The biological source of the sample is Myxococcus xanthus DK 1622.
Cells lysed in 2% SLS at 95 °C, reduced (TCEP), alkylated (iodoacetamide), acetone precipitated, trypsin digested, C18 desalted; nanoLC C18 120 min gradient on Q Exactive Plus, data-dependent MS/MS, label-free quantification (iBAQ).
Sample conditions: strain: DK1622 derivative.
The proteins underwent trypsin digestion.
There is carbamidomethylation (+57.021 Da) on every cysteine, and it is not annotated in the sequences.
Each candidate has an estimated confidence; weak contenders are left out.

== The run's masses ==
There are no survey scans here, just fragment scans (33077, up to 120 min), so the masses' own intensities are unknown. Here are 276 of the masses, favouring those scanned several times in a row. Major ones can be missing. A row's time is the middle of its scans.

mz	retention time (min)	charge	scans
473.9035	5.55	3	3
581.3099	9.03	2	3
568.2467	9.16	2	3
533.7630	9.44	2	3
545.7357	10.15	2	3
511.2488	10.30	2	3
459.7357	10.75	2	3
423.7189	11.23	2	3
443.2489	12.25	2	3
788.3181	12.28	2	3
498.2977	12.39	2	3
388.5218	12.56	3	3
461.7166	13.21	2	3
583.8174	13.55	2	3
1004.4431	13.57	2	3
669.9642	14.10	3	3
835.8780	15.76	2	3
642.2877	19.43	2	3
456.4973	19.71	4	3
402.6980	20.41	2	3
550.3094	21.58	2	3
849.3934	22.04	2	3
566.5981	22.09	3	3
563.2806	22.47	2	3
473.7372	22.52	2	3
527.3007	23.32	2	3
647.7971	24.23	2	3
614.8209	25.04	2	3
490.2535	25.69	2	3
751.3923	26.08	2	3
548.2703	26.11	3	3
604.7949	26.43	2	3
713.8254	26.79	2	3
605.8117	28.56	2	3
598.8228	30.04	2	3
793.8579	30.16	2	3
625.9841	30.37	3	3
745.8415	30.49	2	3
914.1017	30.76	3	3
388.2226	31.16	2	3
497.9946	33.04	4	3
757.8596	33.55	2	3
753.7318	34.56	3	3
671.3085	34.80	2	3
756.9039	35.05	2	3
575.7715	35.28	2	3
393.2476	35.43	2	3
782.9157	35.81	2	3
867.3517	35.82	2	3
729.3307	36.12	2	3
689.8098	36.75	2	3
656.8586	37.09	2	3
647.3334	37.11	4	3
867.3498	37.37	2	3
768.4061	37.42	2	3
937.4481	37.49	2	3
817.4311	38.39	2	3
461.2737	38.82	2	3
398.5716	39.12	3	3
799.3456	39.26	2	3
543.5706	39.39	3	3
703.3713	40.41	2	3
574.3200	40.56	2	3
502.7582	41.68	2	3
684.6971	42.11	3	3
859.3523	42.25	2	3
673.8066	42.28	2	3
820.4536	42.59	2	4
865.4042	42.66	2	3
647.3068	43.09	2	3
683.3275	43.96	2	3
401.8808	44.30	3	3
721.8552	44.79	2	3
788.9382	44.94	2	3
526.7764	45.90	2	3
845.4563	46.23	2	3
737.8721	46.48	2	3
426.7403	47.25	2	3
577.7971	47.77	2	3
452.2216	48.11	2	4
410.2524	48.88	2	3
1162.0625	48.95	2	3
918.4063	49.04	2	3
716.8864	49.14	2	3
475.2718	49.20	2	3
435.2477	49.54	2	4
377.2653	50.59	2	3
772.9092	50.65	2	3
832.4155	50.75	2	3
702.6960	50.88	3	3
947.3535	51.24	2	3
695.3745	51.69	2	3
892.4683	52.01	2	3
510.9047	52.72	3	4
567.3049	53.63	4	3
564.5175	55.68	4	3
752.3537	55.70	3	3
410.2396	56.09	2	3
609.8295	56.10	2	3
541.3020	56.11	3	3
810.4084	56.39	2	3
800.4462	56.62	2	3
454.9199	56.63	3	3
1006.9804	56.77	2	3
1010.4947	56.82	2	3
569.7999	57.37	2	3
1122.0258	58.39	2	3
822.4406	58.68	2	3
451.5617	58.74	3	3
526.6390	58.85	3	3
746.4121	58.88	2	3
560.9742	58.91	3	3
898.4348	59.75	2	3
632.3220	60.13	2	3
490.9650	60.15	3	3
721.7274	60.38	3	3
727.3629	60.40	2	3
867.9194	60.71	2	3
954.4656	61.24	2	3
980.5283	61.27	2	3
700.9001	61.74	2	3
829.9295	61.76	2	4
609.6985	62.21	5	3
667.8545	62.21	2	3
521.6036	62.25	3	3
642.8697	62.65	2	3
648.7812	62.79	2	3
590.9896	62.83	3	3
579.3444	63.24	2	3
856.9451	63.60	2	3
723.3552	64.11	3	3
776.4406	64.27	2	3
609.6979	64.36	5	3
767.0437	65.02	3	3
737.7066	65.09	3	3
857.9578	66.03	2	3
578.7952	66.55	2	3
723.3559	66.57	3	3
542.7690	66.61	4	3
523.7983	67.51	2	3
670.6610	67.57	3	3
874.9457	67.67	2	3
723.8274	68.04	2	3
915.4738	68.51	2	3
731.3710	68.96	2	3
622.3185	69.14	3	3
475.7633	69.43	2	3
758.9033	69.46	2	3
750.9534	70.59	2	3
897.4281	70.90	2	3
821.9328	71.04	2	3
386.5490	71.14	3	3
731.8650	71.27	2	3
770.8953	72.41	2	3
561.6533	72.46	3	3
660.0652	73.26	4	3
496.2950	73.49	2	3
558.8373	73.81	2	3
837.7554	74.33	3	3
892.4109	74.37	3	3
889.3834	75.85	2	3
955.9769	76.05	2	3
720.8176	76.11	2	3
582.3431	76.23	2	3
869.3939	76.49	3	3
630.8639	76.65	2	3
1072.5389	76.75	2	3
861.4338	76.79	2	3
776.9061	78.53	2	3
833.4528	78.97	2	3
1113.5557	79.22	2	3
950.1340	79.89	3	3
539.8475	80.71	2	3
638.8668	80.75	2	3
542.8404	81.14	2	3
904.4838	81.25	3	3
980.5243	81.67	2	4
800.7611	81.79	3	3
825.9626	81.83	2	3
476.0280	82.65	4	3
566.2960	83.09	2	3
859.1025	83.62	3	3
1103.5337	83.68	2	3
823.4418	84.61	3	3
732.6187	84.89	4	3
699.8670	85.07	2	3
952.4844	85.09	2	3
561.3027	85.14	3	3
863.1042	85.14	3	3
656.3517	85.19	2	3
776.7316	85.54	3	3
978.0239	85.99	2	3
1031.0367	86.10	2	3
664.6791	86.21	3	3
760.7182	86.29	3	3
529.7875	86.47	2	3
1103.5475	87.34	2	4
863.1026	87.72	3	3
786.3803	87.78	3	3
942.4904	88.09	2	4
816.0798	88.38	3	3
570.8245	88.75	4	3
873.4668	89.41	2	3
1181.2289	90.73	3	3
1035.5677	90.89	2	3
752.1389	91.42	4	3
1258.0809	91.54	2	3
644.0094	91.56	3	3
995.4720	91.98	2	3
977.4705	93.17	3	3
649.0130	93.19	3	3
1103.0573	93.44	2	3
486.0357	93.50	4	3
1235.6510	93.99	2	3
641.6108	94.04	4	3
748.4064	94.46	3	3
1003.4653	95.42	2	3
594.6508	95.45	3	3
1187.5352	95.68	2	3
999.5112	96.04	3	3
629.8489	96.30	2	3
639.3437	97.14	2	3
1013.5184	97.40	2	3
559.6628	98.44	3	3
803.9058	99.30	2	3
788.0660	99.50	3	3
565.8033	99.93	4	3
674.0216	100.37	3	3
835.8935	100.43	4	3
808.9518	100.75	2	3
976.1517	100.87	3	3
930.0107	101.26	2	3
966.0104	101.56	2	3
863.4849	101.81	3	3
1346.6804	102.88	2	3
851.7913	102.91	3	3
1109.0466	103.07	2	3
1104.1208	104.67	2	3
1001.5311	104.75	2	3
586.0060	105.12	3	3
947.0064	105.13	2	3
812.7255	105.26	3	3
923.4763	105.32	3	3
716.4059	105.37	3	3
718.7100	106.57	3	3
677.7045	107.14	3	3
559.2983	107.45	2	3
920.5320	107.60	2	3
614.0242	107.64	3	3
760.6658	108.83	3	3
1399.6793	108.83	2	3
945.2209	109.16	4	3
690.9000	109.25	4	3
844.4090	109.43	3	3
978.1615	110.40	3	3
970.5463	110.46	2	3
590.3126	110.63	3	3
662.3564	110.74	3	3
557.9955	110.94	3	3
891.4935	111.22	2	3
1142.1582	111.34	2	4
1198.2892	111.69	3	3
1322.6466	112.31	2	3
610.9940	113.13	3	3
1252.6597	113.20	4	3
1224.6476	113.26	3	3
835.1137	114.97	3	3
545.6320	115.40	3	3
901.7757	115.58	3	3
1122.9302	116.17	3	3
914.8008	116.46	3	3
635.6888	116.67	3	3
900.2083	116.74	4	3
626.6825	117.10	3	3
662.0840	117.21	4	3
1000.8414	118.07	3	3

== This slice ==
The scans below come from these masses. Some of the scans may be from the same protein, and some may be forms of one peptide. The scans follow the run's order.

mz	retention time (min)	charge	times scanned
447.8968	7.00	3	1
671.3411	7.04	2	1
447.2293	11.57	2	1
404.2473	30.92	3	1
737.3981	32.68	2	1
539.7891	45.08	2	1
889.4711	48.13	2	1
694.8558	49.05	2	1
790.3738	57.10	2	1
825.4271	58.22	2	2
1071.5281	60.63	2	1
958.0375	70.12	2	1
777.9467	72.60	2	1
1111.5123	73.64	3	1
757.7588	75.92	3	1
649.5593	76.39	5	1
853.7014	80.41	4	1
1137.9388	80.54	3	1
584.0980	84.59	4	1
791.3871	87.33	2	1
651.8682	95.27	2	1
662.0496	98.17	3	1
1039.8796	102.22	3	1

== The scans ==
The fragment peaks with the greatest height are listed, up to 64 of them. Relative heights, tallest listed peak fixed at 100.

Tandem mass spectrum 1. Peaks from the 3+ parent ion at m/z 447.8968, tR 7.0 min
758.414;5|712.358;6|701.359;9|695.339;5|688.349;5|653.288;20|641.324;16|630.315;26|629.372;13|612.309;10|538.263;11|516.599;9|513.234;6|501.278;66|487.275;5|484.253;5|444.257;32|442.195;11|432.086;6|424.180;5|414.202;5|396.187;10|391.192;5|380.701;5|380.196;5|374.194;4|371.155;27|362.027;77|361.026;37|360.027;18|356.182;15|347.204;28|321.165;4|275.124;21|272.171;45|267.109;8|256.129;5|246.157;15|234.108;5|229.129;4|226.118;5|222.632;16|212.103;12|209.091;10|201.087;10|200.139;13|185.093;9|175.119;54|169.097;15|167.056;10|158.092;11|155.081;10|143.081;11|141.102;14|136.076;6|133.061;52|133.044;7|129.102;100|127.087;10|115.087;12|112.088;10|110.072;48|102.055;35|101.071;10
ID: AKPASDAAEGPTAR [almost certain]
From: Non-ribosomal peptide synthase (MXAN_4532, Q1D3S3)
Explained peaks:
m/z 501.28: y5
m/z 175.12: y1
m/z 102.06: Imm-E
m/z 444.26: y4
m/z 347.20: y3
m/z 371.16: internal PASD
m/z 630.32: y6
m/z 641.32: b7
m/z 222.63: y4^2
m/z 246.16: y2
m/z 200.14: b2
m/z 158.09: y1-NH3
m/z 442.20: internal PASDA
m/z 112.09: Imm-R-NH3
m/z 612.31: y6-H2O
m/z 701.36: y7
m/z 712.36: b8
m/z 513.23: internal PASDAA
m/z 695.34: b8-NH3
m/z 256.13: internal PAS
m/z 484.25: y5-NH3
m/z 229.13: y2-NH3
m/z 321.17: b7^2

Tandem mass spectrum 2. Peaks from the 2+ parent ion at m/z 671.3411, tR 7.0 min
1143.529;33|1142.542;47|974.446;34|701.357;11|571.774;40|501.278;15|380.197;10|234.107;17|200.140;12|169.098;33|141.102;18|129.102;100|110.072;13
The same neutral mass as scan 1, at another charge and at about the same time. Shared peaks include scan 1's b2, y5 and y7.
ID: AKPASDAAEGPTAR [highly likely]
From: Non-ribosomal peptide synthase (MXAN_4532, Q1D3S3)
Explained peaks:
m/z 1142.54: y12
m/z 571.77: y12^2
m/z 974.45: y10
m/z 169.10: internal PA
m/z 141.10: internal PA-CO
m/z 501.28: y5
m/z 200.14: b2
m/z 701.36: y7

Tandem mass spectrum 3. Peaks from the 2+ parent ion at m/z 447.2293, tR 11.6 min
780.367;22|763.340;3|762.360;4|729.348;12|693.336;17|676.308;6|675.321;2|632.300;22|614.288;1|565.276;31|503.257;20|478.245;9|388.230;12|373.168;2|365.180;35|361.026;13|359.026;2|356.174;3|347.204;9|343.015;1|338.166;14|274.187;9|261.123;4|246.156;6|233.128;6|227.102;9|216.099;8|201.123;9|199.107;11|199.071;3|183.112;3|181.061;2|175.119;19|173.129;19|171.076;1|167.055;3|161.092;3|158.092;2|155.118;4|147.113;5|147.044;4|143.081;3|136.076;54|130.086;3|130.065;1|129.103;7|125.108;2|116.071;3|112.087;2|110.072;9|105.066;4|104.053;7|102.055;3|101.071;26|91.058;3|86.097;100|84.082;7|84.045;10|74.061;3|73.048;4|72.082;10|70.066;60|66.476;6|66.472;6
ID: LSQSMTAR [almost certain]
From: 3-hydroxyisobutyryl-CoA hydrolase (MXAN_2698, Q1D8V8)
Explained peaks:
m/z 86.10: Imm-L/I
m/z 565.28: y5
m/z 101.07: Imm-Q
m/z 780.37: y7
m/z 175.12: y1
m/z 173.13: a2
m/z 693.34: y6
m/z 338.17: y6-H2O^2
m/z 84.05: Imm-Q-NH3
m/z 201.12: b2
m/z 347.20: y3
m/z 478.25: y4
m/z 216.10: internal SQ
m/z 104.05: Imm-M
m/z 676.31: y6-NH3
m/z 246.16: y2
m/z 762.36: y7-H2O
m/z 763.34: y7-NH3
m/z 74.06: Imm-T
m/z 183.11: b2-H2O
m/z 675.32: y6-H2O
m/z 158.09: y1-NH3
m/z 112.09: Imm-R-NH3

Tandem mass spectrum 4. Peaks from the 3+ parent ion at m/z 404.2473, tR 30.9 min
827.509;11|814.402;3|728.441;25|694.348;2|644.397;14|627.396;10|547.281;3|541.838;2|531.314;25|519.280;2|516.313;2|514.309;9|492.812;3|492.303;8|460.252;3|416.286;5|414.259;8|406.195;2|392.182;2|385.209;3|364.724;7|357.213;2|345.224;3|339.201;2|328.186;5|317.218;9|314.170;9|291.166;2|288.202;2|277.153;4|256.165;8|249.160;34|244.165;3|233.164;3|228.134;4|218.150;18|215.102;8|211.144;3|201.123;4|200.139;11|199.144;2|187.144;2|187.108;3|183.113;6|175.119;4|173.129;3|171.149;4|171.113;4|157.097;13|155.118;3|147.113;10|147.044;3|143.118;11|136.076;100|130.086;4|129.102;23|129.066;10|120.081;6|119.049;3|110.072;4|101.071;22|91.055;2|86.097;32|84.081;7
ID: GAVGVVTLNRPK [almost certain]
From: 3-hydroxyisobutyryl-CoA hydrolase (MXAN_2698, Q1D8V8)
Explained peaks:
m/z 86.10: Imm-L/I
m/z 728.44: y6
m/z 129.10: y1-H2O
m/z 101.07: a2
m/z 200.14: a3
m/z 827.51: y7
m/z 129.07: b2
m/z 147.11: y1
m/z 627.40: y5
m/z 514.31: y4
m/z 256.17: internal VGV
m/z 492.30: y9^2
m/z 414.26: y7^2
m/z 364.72: y6^2
m/z 84.08: Imm-K-NH3
m/z 130.09: y1-NH3
m/z 228.13: b3
m/z 244.17: y2
m/z 357.21: internal GVVT
m/z 541.84: y10^2
Probable co-eluting peptide: YLDVVAK (2+, m/z 404.23): y2 218.15, b2 277.15, y3 317.22, b3 392.18, y4 416.29, y5 531.31, y6 644.40

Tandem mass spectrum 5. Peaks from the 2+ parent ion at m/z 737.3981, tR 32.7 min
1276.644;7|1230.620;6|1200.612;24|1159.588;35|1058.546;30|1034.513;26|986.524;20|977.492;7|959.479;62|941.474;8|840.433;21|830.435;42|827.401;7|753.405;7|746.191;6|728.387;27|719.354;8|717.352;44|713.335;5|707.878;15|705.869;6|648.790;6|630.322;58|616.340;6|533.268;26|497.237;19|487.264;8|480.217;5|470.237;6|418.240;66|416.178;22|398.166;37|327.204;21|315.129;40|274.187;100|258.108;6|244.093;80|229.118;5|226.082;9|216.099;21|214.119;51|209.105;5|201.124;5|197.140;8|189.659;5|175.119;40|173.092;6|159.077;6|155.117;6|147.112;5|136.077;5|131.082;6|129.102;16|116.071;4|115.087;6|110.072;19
ID: VNLIGHSHGGLDVR [almost certain]
From: Lactonizing lipase (MXAN_5522, Q1D108)
Explained peaks:
m/z 274.19: y2
m/z 959.48: y9-H2O
m/z 214.12: b2
m/z 175.12: y1
m/z 1034.51: y10
m/z 1200.61: b12
m/z 840.43: y8
m/z 327.20: b3
m/z 110.07: Imm-H
m/z 753.41: y7
m/z 977.49: y9
m/z 616.34: y6
Probable co-eluting peptide: NEATVELSPDAATR (2+, m/z 737.36): b2 244.09, b3 315.13, b4 416.18, y4 418.24, y5 533.27, y6 630.32, y7 717.35, y8 830.44, y10 1058.55, y11 1159.59

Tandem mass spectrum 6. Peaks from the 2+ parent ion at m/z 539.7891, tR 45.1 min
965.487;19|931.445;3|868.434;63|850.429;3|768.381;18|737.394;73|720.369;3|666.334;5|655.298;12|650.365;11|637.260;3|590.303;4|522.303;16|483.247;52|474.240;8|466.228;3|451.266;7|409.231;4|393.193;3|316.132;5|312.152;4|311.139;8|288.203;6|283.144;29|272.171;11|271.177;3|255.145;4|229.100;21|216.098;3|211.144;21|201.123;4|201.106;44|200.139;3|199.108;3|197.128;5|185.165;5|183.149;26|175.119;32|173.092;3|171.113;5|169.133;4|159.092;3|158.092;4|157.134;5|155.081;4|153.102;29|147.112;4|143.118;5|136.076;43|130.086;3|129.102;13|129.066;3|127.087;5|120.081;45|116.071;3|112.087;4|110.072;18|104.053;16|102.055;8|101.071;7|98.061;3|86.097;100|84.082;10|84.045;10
ID: LPMSQAYLR [almost certain]
From: 16S rRNA (cytosine(967)-C(5))-methyltransferase (rsmB, Q1DCG5)
Explained peaks:
m/z 86.10: Imm-L/I
m/z 737.39: y6
m/z 868.43: y7
m/z 483.25: y8^2
m/z 201.11: internal PM-CO
m/z 136.08: Imm-Y
m/z 175.12: y1
m/z 183.15: a2
m/z 229.10: internal PM
m/z 211.14: b2
m/z 965.49: y8
m/z 522.30: y4
m/z 104.05: Imm-M
m/z 650.37: y5
m/z 84.05: Imm-Q-NH3
m/z 474.24: y8-H2O^2
m/z 451.27: y3
m/z 101.07: Imm-Q
m/z 288.20: y2
m/z 316.13: internal PMS
m/z 158.09: y1-NH3
m/z 112.09: Imm-R-NH3
m/z 720.37: y6-NH3
m/z 271.18: y2-NH3
m/z 850.43: y7-H2O
m/z 216.10: internal SQ
Probable co-eluting peptide: FYLDMHPR (2+, m/z 539.76): y2 272.17, b2 311.14, y3 409.23, y5 655.30, y6 768.38, y7 931.45

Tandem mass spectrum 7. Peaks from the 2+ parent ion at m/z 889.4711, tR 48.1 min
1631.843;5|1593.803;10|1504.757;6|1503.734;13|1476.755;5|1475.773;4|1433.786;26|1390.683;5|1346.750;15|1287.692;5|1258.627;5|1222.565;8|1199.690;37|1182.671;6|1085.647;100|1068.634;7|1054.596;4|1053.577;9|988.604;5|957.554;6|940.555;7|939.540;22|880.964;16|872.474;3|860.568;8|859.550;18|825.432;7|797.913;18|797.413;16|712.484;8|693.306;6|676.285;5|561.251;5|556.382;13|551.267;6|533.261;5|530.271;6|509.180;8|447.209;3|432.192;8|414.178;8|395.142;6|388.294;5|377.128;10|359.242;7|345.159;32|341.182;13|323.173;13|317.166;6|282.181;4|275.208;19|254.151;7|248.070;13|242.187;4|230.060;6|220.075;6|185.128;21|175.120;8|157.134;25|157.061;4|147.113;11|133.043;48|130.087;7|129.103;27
ID: ALCSFNPEFRPALKK [almost certain]
From: Small ribosomal subunit protein uS9 (rpsI, Q1DAU4)
Explained peaks:
m/z 1085.65: y9
m/z 133.04: Imm-C(cam)
m/z 1199.69: y10
m/z 345.16: b3
m/z 129.10: y1-H2O
m/z 1433.79: y12
m/z 157.13: a2
m/z 185.13: b2
m/z 275.21: y2
m/z 859.55: y7
m/z 797.91: y13^2 isotope
m/z 797.41: y13^2
m/z 880.96: p-NH3^2
m/z 1346.75: y11
m/z 248.07: internal CS
m/z 1503.73: b13
m/z 556.38: y5
m/z 147.11: y1
m/z 1593.80: y13
m/z 377.13: internal CSF-H2O
m/z 712.48: y6
m/z 414.18: b4-H2O
m/z 509.18: internal CSFN
m/z 432.19: b4
m/z 1222.57: b10
m/z 130.09: y1-NH3
m/z 693.31: b6
m/z 1182.67: y10-NH3
m/z 230.06: internal CS-H2O
m/z 317.17: a3
m/z 530.27: internal PEFR
m/z 395.14: internal CSF
m/z 220.08: internal CS-CO
m/z 388.29: y3
m/z 988.60: y8
m/z 1631.84: b14
m/z 561.25: b5-H2O
m/z 676.29: b6-NH3
m/z 282.18: internal PAL
m/z 242.19: internal LK

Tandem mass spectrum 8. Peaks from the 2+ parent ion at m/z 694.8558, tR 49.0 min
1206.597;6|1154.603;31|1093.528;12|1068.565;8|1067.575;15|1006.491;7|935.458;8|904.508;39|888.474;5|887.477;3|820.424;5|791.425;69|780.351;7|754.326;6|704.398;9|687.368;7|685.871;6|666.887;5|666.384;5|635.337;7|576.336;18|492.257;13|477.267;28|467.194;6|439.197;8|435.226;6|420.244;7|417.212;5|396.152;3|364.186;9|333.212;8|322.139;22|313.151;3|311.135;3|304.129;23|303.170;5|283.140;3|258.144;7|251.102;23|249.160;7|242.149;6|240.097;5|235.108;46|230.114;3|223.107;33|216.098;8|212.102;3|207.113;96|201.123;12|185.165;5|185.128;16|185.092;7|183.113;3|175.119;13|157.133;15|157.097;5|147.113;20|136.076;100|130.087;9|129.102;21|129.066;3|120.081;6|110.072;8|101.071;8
ID: AYSYLSQVGSSVK [almost certain]
From: ribonuclease H (rnhA, Q1DA37)
Explained peaks:
m/z 136.08: Imm-Y
m/z 207.11: a2
m/z 791.43: y8
m/z 235.11: b2
m/z 904.51: y9
m/z 223.11: internal YS-CO
m/z 1154.60: y11
m/z 477.27: y5
m/z 251.10: internal YS
m/z 304.13: b3-H2O
m/z 322.14: b3
m/z 129.10: y1-H2O
m/z 147.11: y1
m/z 576.34: y6
m/z 1067.58: y10
m/z 201.12: internal LS
m/z 704.40: y7
m/z 364.19: internal SYL
m/z 130.09: y1-NH3
m/z 333.21: y3
m/z 216.10: internal SQ
m/z 101.07: Imm-Q
m/z 420.24: y4
m/z 687.37: y7-NH3
m/z 467.19: b4-H2O
m/z 157.10: internal VG
m/z 183.11: internal LS-H2O
m/z 887.48: y9-NH3

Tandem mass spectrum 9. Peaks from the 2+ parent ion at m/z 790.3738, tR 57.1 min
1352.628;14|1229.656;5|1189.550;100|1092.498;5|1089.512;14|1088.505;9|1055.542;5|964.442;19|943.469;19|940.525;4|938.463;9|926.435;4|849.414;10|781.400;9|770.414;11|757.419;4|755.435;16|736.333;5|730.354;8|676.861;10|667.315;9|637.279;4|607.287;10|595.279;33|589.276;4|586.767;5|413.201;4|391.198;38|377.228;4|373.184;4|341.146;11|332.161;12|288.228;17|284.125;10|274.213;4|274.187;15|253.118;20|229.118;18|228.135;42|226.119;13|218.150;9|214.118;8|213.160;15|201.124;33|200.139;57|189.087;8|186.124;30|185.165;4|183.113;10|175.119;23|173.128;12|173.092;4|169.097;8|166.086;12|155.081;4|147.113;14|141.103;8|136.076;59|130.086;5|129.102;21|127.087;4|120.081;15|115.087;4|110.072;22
ID: NLYPQDLEMTAER [almost certain]
From: Non-ribosomal peptide synthase (MXAN_4532, Q1D3S3)
Explained peaks:
m/z 1189.55: y10
m/z 136.08: Imm-Y
m/z 200.14: a2
m/z 228.14: b2
m/z 391.20: b3
m/z 201.12: internal DL-CO
m/z 595.28: y10^2
m/z 175.12: y1
m/z 964.44: y8
m/z 229.12: internal DL
m/z 1352.63: y11
m/z 226.12: internal PQ
m/z 341.15: internal PQD
m/z 607.29: y5
m/z 849.41: y7
m/z 736.33: y6
m/z 586.77: y10-NH3^2
m/z 1092.50: y9
m/z 155.08: internal TA-H2O
m/z 373.18: b3-H2O
m/z 173.09: internal TA
m/z 589.28: y5-H2O

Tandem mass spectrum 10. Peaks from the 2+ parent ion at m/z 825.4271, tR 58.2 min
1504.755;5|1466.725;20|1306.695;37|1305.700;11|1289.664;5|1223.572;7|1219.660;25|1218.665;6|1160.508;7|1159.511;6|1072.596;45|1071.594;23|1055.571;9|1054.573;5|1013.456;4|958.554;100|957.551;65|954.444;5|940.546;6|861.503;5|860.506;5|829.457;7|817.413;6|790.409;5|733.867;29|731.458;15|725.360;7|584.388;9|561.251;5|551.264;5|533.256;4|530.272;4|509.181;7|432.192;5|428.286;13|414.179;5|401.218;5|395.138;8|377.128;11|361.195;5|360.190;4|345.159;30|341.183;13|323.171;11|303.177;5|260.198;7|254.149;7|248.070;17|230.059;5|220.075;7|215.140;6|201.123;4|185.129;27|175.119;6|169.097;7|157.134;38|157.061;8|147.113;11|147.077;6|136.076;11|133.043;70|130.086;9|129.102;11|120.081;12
Against scan 7, the neutral mass is about 128.09 Da lighter. Recurring here: scan 7's b2, b3, b4 and y1. Moved by the same mass: scan 7's y3 to 260.20 (y2 here), y5 to 428.29 (y4 here), y6 to 584.39 (y5 here), y7 to 731.46 (y6 here), y8 to 860.51 (y7 here).
ID: ALCSFNPEFRPALK [almost certain]
From: Small ribosomal subunit protein uS9 (rpsI, Q1DAU4)
Explained peaks:
m/z 133.04: Imm-C(cam)
m/z 957.55: y8
m/z 157.13: a2
m/z 345.16: b3
m/z 185.13: b2
m/z 1071.59: y9
m/z 731.46: y6
m/z 428.29: y4
m/z 120.08: Imm-F
m/z 129.10: y1-H2O
m/z 147.11: y1
m/z 377.13: internal CSF-H2O
m/z 1305.70: y11
m/z 584.39: y5
m/z 130.09: y1-NH3
m/z 395.14: internal CSF
m/z 509.18: internal CSFN
m/z 260.20: y2
m/z 1218.67: y10
m/z 432.19: b4
m/z 414.18: b4-H2O
m/z 861.50: y7 isotope
m/z 1054.57: y9-NH3
m/z 860.51: y7
m/z 561.25: b5-H2O
m/z 530.27: internal PEFR

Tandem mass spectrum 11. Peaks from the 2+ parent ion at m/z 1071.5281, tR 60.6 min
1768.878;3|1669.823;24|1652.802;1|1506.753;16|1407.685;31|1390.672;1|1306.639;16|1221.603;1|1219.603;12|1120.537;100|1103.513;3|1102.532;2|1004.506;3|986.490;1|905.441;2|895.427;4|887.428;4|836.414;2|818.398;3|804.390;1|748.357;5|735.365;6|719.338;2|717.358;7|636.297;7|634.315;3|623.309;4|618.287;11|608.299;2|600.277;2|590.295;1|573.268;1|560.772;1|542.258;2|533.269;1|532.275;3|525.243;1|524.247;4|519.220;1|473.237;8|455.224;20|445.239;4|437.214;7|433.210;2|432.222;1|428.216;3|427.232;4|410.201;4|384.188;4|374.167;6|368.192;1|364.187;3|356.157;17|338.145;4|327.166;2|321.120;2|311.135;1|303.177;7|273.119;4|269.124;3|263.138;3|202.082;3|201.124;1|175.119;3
ID: SGGATVYVTSVPQFNTTEQR [almost certain]
From: Lactonizing lipase (MXAN_5522, Q1D108)
Explained peaks:
m/z 1120.54: y9
m/z 1407.69: y12
m/z 1669.82: y14
m/z 455.22: b6-H2O
m/z 356.16: b5-H2O
m/z 1506.75: y13
m/z 1306.64: y11
m/z 1219.60: y10
m/z 618.29: b7-H2O
m/z 473.24: b6
m/z 303.18: y2
m/z 636.30: b7
m/z 717.36: b8-H2O
m/z 735.37: b8
m/z 374.17: b5
m/z 748.36: y6
m/z 273.12: b4
m/z 445.24: a6
m/z 895.43: y7
m/z 175.12: y1
m/z 1768.88: y15
m/z 818.40: b9-H2O
m/z 263.14: internal VY
m/z 634.32: y5
m/z 364.19: internal TVY
m/z 1103.51: y9-NH3
m/z 202.08: b3
m/z 1004.51: b11-H2O
m/z 608.30: a7
m/z 1102.53: y9-H2O
m/z 836.41: b9
m/z 905.44: b10-H2O
m/z 201.12: internal TV
m/z 533.27: y4
m/z 432.22: y3
m/z 1652.80: y14-NH3

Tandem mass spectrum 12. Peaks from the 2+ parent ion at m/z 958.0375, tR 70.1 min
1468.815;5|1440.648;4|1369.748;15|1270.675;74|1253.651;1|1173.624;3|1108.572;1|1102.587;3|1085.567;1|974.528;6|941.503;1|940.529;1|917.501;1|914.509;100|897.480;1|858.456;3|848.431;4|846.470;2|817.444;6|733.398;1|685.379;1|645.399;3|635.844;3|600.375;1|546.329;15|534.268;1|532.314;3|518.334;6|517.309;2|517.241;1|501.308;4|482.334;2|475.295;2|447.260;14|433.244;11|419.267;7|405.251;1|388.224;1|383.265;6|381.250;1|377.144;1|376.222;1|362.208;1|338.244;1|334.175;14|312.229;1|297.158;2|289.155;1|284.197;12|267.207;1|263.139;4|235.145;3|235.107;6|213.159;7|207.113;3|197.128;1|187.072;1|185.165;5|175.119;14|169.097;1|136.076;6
ID: LVAYVVPAQGATVEASALR [almost certain]
From: Non-ribosomal peptide synthase (MXAN_4532, Q1D3S3)
Explained peaks:
m/z 1270.68: y13
m/z 1369.75: y14
m/z 546.33: b5
m/z 175.12: y1
m/z 447.26: b4
m/z 334.18: internal VAY
m/z 284.20: b3
m/z 433.24: internal VAYV
m/z 213.16: b2
m/z 419.27: a4
m/z 974.53: y10
m/z 136.08: Imm-Y
m/z 518.33: a5
m/z 235.11: internal AY
m/z 1468.82: y15
m/z 185.17: a2
m/z 263.14: internal YV
m/z 1173.62: y12
m/z 645.40: b6
m/z 1102.59: y11
m/z 207.11: internal AY-CO
m/z 235.15: internal YV-CO
m/z 635.84: y13^2
m/z 846.47: y8
m/z 517.31: y5
m/z 297.16: internal PAQ
m/z 169.10: internal PA
m/z 685.38: y14^2
m/z 1253.65: y13-NH3
m/z 362.21: internal YVV
m/z 917.50: y9
m/z 1085.57: y11-NH3
m/z 197.13: internal VP

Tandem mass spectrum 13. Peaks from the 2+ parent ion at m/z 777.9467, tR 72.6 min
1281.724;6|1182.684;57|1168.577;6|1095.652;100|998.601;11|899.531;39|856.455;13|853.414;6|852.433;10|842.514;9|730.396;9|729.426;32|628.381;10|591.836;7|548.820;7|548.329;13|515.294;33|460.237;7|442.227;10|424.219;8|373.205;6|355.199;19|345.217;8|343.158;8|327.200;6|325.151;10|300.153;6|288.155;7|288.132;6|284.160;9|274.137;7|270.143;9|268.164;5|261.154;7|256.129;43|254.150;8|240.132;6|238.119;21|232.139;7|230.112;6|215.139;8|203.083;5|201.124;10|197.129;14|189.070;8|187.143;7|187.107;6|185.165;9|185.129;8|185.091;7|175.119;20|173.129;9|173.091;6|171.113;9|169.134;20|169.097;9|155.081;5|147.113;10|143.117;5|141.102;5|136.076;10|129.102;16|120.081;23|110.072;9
ID: ATTVSPVGITLPSVGR [almost certain]
From: 16S rRNA (cytosine(967)-C(5))-methyltransferase (rsmB, Q1DCG5)
Explained peaks:
m/z 1095.65: y11
m/z 1182.68: y12
m/z 256.13: b3-H2O
m/z 899.53: y9
m/z 515.29: y5
m/z 729.43: y7
m/z 175.12: y1
m/z 169.13: internal PV-CO
m/z 355.20: b4-H2O
m/z 197.13: internal PV
m/z 548.33: y11^2
m/z 998.60: y10
m/z 201.12: internal TV
m/z 628.38: y6
m/z 442.23: b5-H2O
m/z 842.51: y8
m/z 171.11: internal GI
m/z 169.10: internal VS-H2O
m/z 284.16: internal VSP
m/z 173.13: internal TV-CO
m/z 270.14: internal TVS-H2O
m/z 215.14: internal IT
m/z 254.15: internal PVG
m/z 591.84: y12^2
m/z 232.14: y2
m/z 185.09: internal SP
m/z 288.16: internal TVS
m/z 187.14: internal IT-CO
m/z 274.14: b3
m/z 460.24: b5
m/z 187.11: internal VS
m/z 173.09: b2
m/z 373.21: b4
m/z 143.12: internal GI-CO
m/z 155.08: b2-H2O

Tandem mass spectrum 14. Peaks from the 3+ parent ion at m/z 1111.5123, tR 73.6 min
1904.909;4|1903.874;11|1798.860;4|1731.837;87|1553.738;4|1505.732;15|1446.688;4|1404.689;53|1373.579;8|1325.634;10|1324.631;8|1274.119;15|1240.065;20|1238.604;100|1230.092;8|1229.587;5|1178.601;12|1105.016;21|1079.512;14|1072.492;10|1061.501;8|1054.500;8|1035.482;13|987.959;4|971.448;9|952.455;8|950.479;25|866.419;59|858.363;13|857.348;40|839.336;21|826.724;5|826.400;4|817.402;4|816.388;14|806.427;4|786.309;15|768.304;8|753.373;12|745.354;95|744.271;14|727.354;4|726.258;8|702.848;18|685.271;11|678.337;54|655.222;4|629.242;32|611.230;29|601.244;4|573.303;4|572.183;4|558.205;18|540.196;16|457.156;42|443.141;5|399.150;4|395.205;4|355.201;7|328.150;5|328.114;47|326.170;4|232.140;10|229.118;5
ID: LDPDDETAPGLSFAGDPETPEVEGSKPWYGR [almost certain]
From: PEGA domain-containing protein (MXAN_5738, Q1D0E8)
Explained peaks:
m/z 1238.60: y23^2
m/z 1731.84: y15
m/z 866.42: y15^2
m/z 678.34: y5
m/z 1404.69: y12
m/z 328.11: internal DPD
m/z 457.16: internal PDDE
m/z 857.35: b8
m/z 629.24: internal PDDETA
m/z 950.48: y8
m/z 1105.02: y20^2
m/z 839.34: b8-H2O
m/z 702.85: y12^2
m/z 558.21: internal PDDET
m/z 1274.12: y24^2
m/z 1505.73: y13
m/z 786.31: b7
m/z 1079.51: y9
m/z 1035.48: y29^3
m/z 1178.60: y10
m/z 753.37: y13^2
m/z 1903.87: y17
m/z 685.27: b6
m/z 232.14: y2
m/z 1061.50: y19^2
m/z 768.30: b7-H2O
m/z 1230.09: y23-NH3^2
m/z 1324.63: y25^2
m/z 952.46: y17^2
m/z 328.15: internal PET
m/z 229.12: b2
m/z 1229.59: y23-H2O^2
m/z 443.14: internal DPDD
m/z 573.30: internal PGLSFA
m/z 806.43: y6
m/z 395.21: y3
m/z 399.15: internal GDPE
m/z 1446.69: y27^2
m/z 987.96: y18^2
m/z 326.17: b3

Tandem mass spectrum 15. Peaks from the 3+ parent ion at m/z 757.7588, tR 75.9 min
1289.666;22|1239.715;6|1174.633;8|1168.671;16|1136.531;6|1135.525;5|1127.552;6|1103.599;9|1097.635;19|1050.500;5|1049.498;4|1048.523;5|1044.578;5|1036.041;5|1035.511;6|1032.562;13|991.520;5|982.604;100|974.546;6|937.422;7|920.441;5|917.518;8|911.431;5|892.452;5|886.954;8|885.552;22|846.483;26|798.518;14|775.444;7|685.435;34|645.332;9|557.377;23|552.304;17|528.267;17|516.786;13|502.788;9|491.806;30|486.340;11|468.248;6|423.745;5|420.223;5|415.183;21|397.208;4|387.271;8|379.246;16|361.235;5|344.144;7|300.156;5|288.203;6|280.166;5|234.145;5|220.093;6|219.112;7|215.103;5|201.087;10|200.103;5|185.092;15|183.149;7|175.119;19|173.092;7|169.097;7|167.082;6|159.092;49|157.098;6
ID: KLHPALDAWAADPSIQAVVIR [almost certain]
From: 3-hydroxyisobutyryl-CoA hydrolase (MXAN_2698, Q1D8V8)
Explained peaks:
m/z 982.60: y9
m/z 159.09: Imm-W
m/z 685.44: y6
m/z 491.81: y9^2
m/z 846.48: b8
m/z 557.38: y5
m/z 1289.67: b12
m/z 885.55: y8
m/z 175.12: y1
m/z 1097.64: y10
m/z 552.30: b10^2
m/z 1168.67: y11
m/z 379.25: b3
m/z 185.09: internal PS
m/z 798.52: y7
m/z 1032.56: b9
m/z 516.79: b9^2
m/z 486.34: y4
m/z 645.33: b12^2
m/z 1103.60: b10
m/z 1174.63: b11
m/z 387.27: y3
m/z 775.44: b7
m/z 169.10: internal PA
m/z 288.20: y2
m/z 1239.72: y12
m/z 157.10: internal PS-CO
m/z 468.25: internal PALDA
m/z 167.08: internal PS-H2O
m/z 200.10: internal QA
m/z 361.24: b3-H2O
m/z 423.75: b8^2
m/z 300.16: internal ALD
m/z 397.21: internal PALD

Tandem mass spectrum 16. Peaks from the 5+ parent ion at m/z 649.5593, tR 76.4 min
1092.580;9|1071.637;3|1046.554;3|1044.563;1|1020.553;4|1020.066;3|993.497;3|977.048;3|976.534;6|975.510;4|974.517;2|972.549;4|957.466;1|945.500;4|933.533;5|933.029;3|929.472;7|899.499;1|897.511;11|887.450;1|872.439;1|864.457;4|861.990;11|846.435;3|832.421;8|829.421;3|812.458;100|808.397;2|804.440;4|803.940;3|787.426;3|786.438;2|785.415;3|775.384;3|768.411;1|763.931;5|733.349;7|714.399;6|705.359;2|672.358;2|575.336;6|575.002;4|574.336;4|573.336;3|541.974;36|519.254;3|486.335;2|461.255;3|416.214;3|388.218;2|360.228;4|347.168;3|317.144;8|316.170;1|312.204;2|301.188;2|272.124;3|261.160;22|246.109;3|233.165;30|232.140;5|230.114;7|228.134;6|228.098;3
ID: LFVDGKEFGVLSSAAVPVEVRPGEHHLVVR [highly likely]
From: PEGA domain-containing protein (MXAN_5738, Q1D0E8)
Explained peaks:
m/z 812.46: y14^2
m/z 541.97: y14^3
m/z 233.17: a2
m/z 261.16: b2
m/z 861.99: y15^2
m/z 897.51: y16^2
m/z 1092.58: b10
m/z 317.14: internal SSAA
m/z 230.11: internal SAA
m/z 714.40: y12^2
m/z 976.53: y18^2
m/z 575.34: y15^3 isotope
m/z 763.93: y13^2
m/z 933.53: y17^2 isotope
m/z 575.00: y15^3
m/z 804.44: y14-NH3^2 isotope
m/z 360.23: b3
m/z 1020.07: y19^2
m/z 246.11: internal SSA
m/z 272.12: internal VDG
m/z 993.50: b9
m/z 803.94: y14-NH3^2
m/z 228.10: internal SSA-H2O
m/z 933.03: y17^2
m/z 486.34: y4
m/z 312.20: y5^2

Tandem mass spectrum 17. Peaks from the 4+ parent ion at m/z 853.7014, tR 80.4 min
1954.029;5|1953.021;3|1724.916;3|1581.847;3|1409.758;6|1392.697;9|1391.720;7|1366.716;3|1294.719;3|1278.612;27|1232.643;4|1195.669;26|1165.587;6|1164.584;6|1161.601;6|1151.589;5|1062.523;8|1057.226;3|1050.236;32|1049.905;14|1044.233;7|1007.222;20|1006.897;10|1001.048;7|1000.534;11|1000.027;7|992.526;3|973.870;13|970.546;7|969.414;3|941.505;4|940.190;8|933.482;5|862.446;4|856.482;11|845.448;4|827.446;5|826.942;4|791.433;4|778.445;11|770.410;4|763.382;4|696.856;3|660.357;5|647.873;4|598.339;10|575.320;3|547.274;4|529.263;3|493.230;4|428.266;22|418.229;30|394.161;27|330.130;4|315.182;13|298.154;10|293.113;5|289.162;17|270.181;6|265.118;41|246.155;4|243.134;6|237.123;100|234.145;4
ID: TYEVTGNLRPLLDTSVATADVPKNPVLEPSSK [highly likely]
From: PEGA domain-containing protein (MXAN_5738, Q1D0E8)
Explained peaks:
m/z 237.12: a2
m/z 265.12: b2
m/z 1050.24: y30^3 isotope
m/z 418.23: y4
m/z 394.16: b3
m/z 1195.67: y11
m/z 1049.91: y30^3
m/z 973.87: y28^3
m/z 856.48: y8
m/z 598.34: y11^2
m/z 1006.90: y29^3
m/z 940.19: y27^3
m/z 243.13: internal LE
m/z 1409.76: y13
m/z 660.36: y6
m/z 827.45: y16^2 isotope
m/z 293.11: internal YE
m/z 647.87: y12^2
m/z 234.15: y2
m/z 826.94: y16^2
m/z 493.23: b4
m/z 547.27: y5
m/z 791.43: y15^2
m/z 529.26: y5-H2O
m/z 1581.85: y15

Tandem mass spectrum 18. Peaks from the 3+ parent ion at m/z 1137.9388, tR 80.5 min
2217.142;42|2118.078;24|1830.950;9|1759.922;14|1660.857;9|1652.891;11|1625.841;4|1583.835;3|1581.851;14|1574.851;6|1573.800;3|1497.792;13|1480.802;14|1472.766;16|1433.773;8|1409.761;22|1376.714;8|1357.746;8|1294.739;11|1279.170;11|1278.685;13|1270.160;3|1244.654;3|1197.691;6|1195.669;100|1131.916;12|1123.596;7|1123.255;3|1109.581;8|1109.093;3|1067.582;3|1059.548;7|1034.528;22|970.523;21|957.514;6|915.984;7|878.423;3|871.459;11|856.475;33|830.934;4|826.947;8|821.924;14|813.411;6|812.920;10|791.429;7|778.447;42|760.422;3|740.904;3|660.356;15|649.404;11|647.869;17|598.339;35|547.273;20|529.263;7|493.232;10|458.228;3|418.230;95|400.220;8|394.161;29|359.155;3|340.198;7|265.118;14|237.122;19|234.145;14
The same neutral mass as scan 17, in a different charge state and at about the same time. Shared peaks include scan 17's y8, y11, y11^2, y12^2, y13, y15, y15^2 and y16^2.
ID: TYEVTGNLRPLLDTSVATADVPKNPVLEPSSK [almost certain]
From: PEGA domain-containing protein (MXAN_5738, Q1D0E8)
Explained peaks:
m/z 1195.67: y11
m/z 418.23: y4
m/z 2217.14: b21
m/z 598.34: y11^2
m/z 856.48: y8
m/z 394.16: b3
m/z 2118.08: b20
m/z 1034.53: b9
m/z 1409.76: y13
m/z 970.52: y9
m/z 547.27: y5
m/z 237.12: a2
m/z 647.87: y12^2
m/z 1472.77: b13
m/z 660.36: y6
m/z 821.92: b15-H2O^2
m/z 265.12: b2
m/z 1759.92: b16
m/z 1581.85: y15
m/z 234.15: y2
m/z 1480.80: y14
m/z 1497.79: b28^2
m/z 1652.89: y16
m/z 1294.74: y12
m/z 871.46: b16-H2O^2
m/z 649.40: internal PKNPVL
m/z 493.23: b4
m/z 1830.95: b17
m/z 1660.86: b15
m/z 400.22: y4-H2O
m/z 826.95: y16^2
m/z 1357.75: b12
m/z 529.26: y5-H2O
m/z 915.98: b17^2
m/z 340.20: internal PKN
m/z 1059.55: b20^2
m/z 791.43: y15^2
m/z 830.93: b15^2
m/z 1244.65: b11
m/z 740.90: y14^2
m/z 359.16: internal ATAD
m/z 878.42: b8
m/z 1270.16: b24-NH3^2

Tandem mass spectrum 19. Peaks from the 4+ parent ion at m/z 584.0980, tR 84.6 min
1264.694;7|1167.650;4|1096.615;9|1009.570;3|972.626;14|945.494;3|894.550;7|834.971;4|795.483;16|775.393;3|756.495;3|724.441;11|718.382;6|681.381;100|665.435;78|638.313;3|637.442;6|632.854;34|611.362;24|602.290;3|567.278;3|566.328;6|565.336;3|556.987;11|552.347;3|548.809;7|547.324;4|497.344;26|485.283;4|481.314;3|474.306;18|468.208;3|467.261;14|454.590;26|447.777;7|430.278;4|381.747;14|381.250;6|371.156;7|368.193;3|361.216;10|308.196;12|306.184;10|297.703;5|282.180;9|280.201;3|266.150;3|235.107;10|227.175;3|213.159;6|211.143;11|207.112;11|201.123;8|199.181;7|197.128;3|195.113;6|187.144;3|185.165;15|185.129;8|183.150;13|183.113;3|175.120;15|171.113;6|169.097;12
ID: KLAALPAPPLPPASDVALHLSVR [almost certain]
From: 16S rRNA (cytosine(967)-C(5))-methyltransferase (rsmB, Q1DCG5)
Explained peaks:
m/z 681.38: y13^2
m/z 665.44: b7
m/z 632.85: y12^2
m/z 454.59: y13^3
m/z 497.34: b5
m/z 611.36: y5
m/z 474.31: y4
m/z 795.48: y7
m/z 175.12: y1
m/z 972.63: b10
m/z 381.75: b8^2
m/z 183.15: internal LP-CO
m/z 308.20: internal PPL
m/z 169.10: internal PA
m/z 724.44: y6
m/z 211.14: internal LP
m/z 556.99: y16^3
m/z 306.18: y5^2
m/z 361.22: y3
m/z 1096.62: y10
m/z 282.18: internal ALP
m/z 201.12: internal LS
m/z 185.13: internal LA
m/z 371.16: internal PASD
m/z 1264.69: y12
m/z 894.55: y8
m/z 447.78: y8^2
m/z 548.81: y10^2
m/z 171.11: internal VA
m/z 637.44: a7
m/z 195.11: internal PP
m/z 297.70: b6^2
m/z 430.28: b9^2
m/z 834.97: y16^2
m/z 1167.65: y11
m/z 1009.57: y9
m/z 266.15: internal PAP
m/z 468.21: internal PPASD
m/z 567.28: internal PPASDV
m/z 183.11: internal LS-H2O

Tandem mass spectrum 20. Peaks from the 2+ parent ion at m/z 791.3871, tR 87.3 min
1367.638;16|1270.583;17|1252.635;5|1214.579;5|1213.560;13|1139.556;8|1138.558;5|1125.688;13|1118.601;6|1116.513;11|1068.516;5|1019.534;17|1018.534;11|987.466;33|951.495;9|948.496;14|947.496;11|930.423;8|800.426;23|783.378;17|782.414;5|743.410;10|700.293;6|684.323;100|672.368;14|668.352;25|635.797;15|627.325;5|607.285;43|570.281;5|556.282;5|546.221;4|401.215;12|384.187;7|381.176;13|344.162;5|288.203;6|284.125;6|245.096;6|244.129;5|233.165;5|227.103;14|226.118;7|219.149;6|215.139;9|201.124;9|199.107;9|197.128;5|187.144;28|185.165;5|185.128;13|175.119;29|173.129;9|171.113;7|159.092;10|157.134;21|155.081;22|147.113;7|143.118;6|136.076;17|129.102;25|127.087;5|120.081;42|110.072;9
ID: TLPGPEGFDGFFAAR [almost certain]
From: 16S rRNA (cytosine(967)-C(5))-methyltransferase (rsmB, Q1DCG5)
Explained peaks:
m/z 684.32: y13^2
m/z 607.29: y11^2
m/z 120.08: Imm-F
m/z 987.47: y9
m/z 175.12: y1
m/z 187.14: a2
m/z 668.35: y6
m/z 155.08: internal PG
m/z 1270.58: y12
m/z 783.38: y7
m/z 1367.64: y13
m/z 635.80: y12^2
m/z 227.10: internal PE
m/z 1213.56: y11
m/z 381.18: internal PGPE
m/z 1116.51: y10
m/z 199.11: internal PE-CO
m/z 215.14: b2
m/z 284.13: internal GPE
m/z 127.09: internal PG-CO
m/z 197.13: b2-H2O
m/z 546.22: internal PEGFD
Probable co-eluting peptide: ALDDKPWSGPALVAFGAGTLPER (3+, m/z 790.08): b2 185.13, y3 401.22, y6 672.37, y8 800.43, y9 947.50, y10 1018.53, b11 1138.56

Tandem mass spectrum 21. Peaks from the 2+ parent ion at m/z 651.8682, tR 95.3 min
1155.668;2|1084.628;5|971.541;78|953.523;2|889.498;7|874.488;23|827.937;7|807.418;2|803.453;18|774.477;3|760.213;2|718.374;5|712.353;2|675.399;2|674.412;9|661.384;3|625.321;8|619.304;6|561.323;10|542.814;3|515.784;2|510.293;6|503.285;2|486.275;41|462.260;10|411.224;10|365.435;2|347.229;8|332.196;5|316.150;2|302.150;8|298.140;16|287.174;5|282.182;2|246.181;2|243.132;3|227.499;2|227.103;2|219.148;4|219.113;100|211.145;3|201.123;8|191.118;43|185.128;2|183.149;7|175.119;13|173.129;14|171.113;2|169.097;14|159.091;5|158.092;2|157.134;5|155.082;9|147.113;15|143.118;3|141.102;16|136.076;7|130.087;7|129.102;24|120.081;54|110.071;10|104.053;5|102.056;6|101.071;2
ID: FALPAELVDSLK [almost certain]
From: Non-ribosomal peptide synthase (MXAN_4532, Q1D3S3)
Explained peaks:
m/z 219.11: b2
m/z 971.54: y9
m/z 120.08: Imm-F
m/z 191.12: a2
m/z 486.28: y9^2
m/z 129.10: y1-H2O
m/z 874.49: y8
m/z 803.45: y7
m/z 141.10: internal PA-CO
m/z 298.14: internal PAE
m/z 147.11: y1
m/z 173.13: internal SL-CO
m/z 169.10: internal PA
m/z 462.26: y4
m/z 561.32: y5
m/z 411.22: internal LPAE
m/z 674.41: y6
m/z 347.23: y3
m/z 625.32: internal PAELVD
m/z 201.12: internal SL
m/z 183.15: internal LP-CO
m/z 130.09: y1-NH3
m/z 510.29: internal PAELV
m/z 102.06: Imm-E
m/z 1084.63: y10
m/z 332.20: b3
m/z 157.13: internal AL-CO
m/z 211.15: internal LP
m/z 542.81: y10^2
m/z 243.13: internal EL
m/z 282.18: internal ALP
m/z 1155.67: y11
m/z 316.15: internal DSL
m/z 953.52: y9-H2O
m/z 185.13: internal AL

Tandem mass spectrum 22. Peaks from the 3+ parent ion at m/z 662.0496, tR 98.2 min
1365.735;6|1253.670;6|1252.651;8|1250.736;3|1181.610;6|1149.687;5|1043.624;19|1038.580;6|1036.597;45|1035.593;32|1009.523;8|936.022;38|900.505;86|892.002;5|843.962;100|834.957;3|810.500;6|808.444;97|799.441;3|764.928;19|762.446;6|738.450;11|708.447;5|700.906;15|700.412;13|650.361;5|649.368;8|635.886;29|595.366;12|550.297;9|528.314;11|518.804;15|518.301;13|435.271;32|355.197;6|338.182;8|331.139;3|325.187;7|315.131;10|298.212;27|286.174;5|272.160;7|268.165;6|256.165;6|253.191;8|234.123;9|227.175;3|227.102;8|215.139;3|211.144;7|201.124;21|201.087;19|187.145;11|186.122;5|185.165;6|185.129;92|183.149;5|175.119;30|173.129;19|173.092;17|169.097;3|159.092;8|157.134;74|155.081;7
ID: LALASEEARPALLVDFLR [highly likely]
From: Non-ribosomal peptide synthase (MXAN_4532, Q1D3S3)
Explained peaks:
m/z 843.96: y15^2
m/z 808.44: y14^2
m/z 185.13: b2
m/z 900.51: y16^2
m/z 157.13: a2
m/z 936.02: y17^2
m/z 435.27: y3
m/z 175.12: y1
m/z 635.89: y11^2
m/z 298.21: b3
m/z 1043.62: y9
m/z 764.93: y13^2
m/z 700.41: y12^2
m/z 550.30: y4
m/z 649.37: y5
m/z 325.19: y5^2
m/z 272.16: internal LAS
m/z 762.45: y6
m/z 256.17: internal ALA
m/z 834.96: y15-H2O^2
m/z 169.10: internal PA
m/z 799.44: y14-H2O^2
m/z 227.18: internal LL
Probable co-eluting peptide: AENFSLATLPETLALVHR (3+, m/z 661.36): b2 201.09, b3 315.13, y5 595.37, y6 708.45, y9 1035.59

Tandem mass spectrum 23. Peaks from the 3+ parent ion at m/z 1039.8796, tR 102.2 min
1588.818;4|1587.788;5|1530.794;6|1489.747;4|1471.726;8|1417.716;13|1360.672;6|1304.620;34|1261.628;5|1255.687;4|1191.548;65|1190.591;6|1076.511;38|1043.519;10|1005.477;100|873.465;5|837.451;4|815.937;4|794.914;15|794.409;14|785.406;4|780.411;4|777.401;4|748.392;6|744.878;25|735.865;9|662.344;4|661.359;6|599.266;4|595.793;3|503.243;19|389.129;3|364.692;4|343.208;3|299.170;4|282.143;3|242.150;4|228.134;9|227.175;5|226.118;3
ID: QVAFPHPLPLSDADVLLIDAPCSGTGSLAR [highly likely]
From: Methyltransferase, RsmB/NOP family (MXAN_3739, Q1D600)
Explained peaks:
m/z 1005.48: y10
m/z 1191.55: y12
m/z 1076.51: y11
m/z 1304.62: y13
m/z 744.88: b14^2
m/z 503.24: y10^2
m/z 794.91: b15^2 isotope
m/z 794.41: b15^2
m/z 1417.72: y14
m/z 228.13: b2
m/z 735.87: b14-H2O^2
m/z 1471.73: b14-NH3
m/z 661.36: y7
m/z 748.39: y8
m/z 1530.79: y15
m/z 227.18: internal LL
m/z 873.47: b8-NH3
m/z 299.17: b3
m/z 777.40: b7
m/z 785.41: b15-H2O^2
m/z 662.34: b6-H2O
m/z 599.27: internal PLSDAD
m/z 389.13: internal SDAD
m/z 282.14: b3-NH3

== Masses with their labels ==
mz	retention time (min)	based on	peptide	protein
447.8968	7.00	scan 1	AKPASDAAEGPTAR	Non-ribosomal peptide synthase (Q1D3S3)
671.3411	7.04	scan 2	AKPASDAAEGPTAR	Non-ribosomal peptide synthase (Q1D3S3)
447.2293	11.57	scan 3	LSQSMTAR	3-hydroxyisobutyryl-CoA hydrolase (Q1D8V8)
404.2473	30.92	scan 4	GAVGVVTLNRPK	3-hydroxyisobutyryl-CoA hydrolase (Q1D8V8)
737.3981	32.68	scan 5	VNLIGHSHGGLDVR	Lactonizing lipase (Q1D108)
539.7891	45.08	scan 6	LPMSQAYLR	rsmB
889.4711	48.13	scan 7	ALCSFNPEFRPALKK	rpsI
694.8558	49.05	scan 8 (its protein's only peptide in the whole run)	AYSYLSQVGSSVK	rnhA (rests on one peptide)
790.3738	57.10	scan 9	NLYPQDLEMTAER	Non-ribosomal peptide synthase (Q1D3S3)
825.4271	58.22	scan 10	ALCSFNPEFRPALK	rpsI
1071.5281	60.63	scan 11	SGGATVYVTSVPQFNTTEQR	Lactonizing lipase (Q1D108)
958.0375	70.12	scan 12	LVAYVVPAQGATVEASALR	Non-ribosomal peptide synthase (Q1D3S3)
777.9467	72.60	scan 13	ATTVSPVGITLPSVGR	rsmB
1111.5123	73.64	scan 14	LDPDDETAPGLSFAGDPETPEVEGSKPWYGR	PEGA domain-containing protein (Q1D0E8)
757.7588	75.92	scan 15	KLHPALDAWAADPSIQAVVIR	3-hydroxyisobutyryl-CoA hydrolase (Q1D8V8)
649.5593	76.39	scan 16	LFVDGKEFGVLSSAAVPVEVRPGEHHLVVR	PEGA domain-containing protein (Q1D0E8)
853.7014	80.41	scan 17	TYEVTGNLRPLLDTSVATADVPKNPVLEPSSK	PEGA domain-containing protein (Q1D0E8)
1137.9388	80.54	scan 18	TYEVTGNLRPLLDTSVATADVPKNPVLEPSSK	PEGA domain-containing protein (Q1D0E8)
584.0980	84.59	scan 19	KLAALPAPPLPPASDVALHLSVR	rsmB
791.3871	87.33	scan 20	TLPGPEGFDGFFAAR	rsmB
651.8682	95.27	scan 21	FALPAELVDSLK	Non-ribosomal peptide synthase (Q1D3S3)
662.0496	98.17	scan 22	LALASEEARPALLVDFLR	Non-ribosomal peptide synthase (Q1D3S3)
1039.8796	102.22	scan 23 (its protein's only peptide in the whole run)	QVAFPHPLPLSDADVLLIDAPCSGTGSLAR	Methyltransferase, RsmB/NOP family (Q1D600) (rests on one peptide)

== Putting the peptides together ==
- Scans 1, 2, 9, 12, 21 and 22: 5 peptides of Non-ribosomal peptide synthase (MXAN_4532, Q1D3S3). These scans cover residues 368-381, 478-490, 608-625, 934-945 and 1981-1999 of its 2154 residues.
- Scans 3, 4 and 15: 3 peptides of 3-hydroxyisobutyryl-CoA hydrolase (MXAN_2698, Q1D8V8). These scans cover residues 11-22, 34-54 and 302-309 of its 360 residues.
- Scans 5 and 11: 2 peptides of Lactonizing lipase (MXAN_5522, Q1D108). These scans cover residues 73-92 and 112-125 of its 319 residues.
- Scans 6, 13, 19 and 20: 4 peptides of 16S rRNA (cytosine(967)-C(5))-methyltransferase (rsmB, Q1DCG5). These scans cover residues 123-145, 205-220 and 410-433 of its 438 residues.
- Scans 7 and 10: 2 peptides of Small ribosomal subunit protein uS9 (rpsI, Q1DAU4). These scans cover residues 89-103 of its 133 residues.
- Scans 14, 16, 17 and 18: 3 peptides of PEGA domain-containing protein (MXAN_5738, Q1D0E8). These scans cover residues 97-126 and 214-276 of its 345 residues.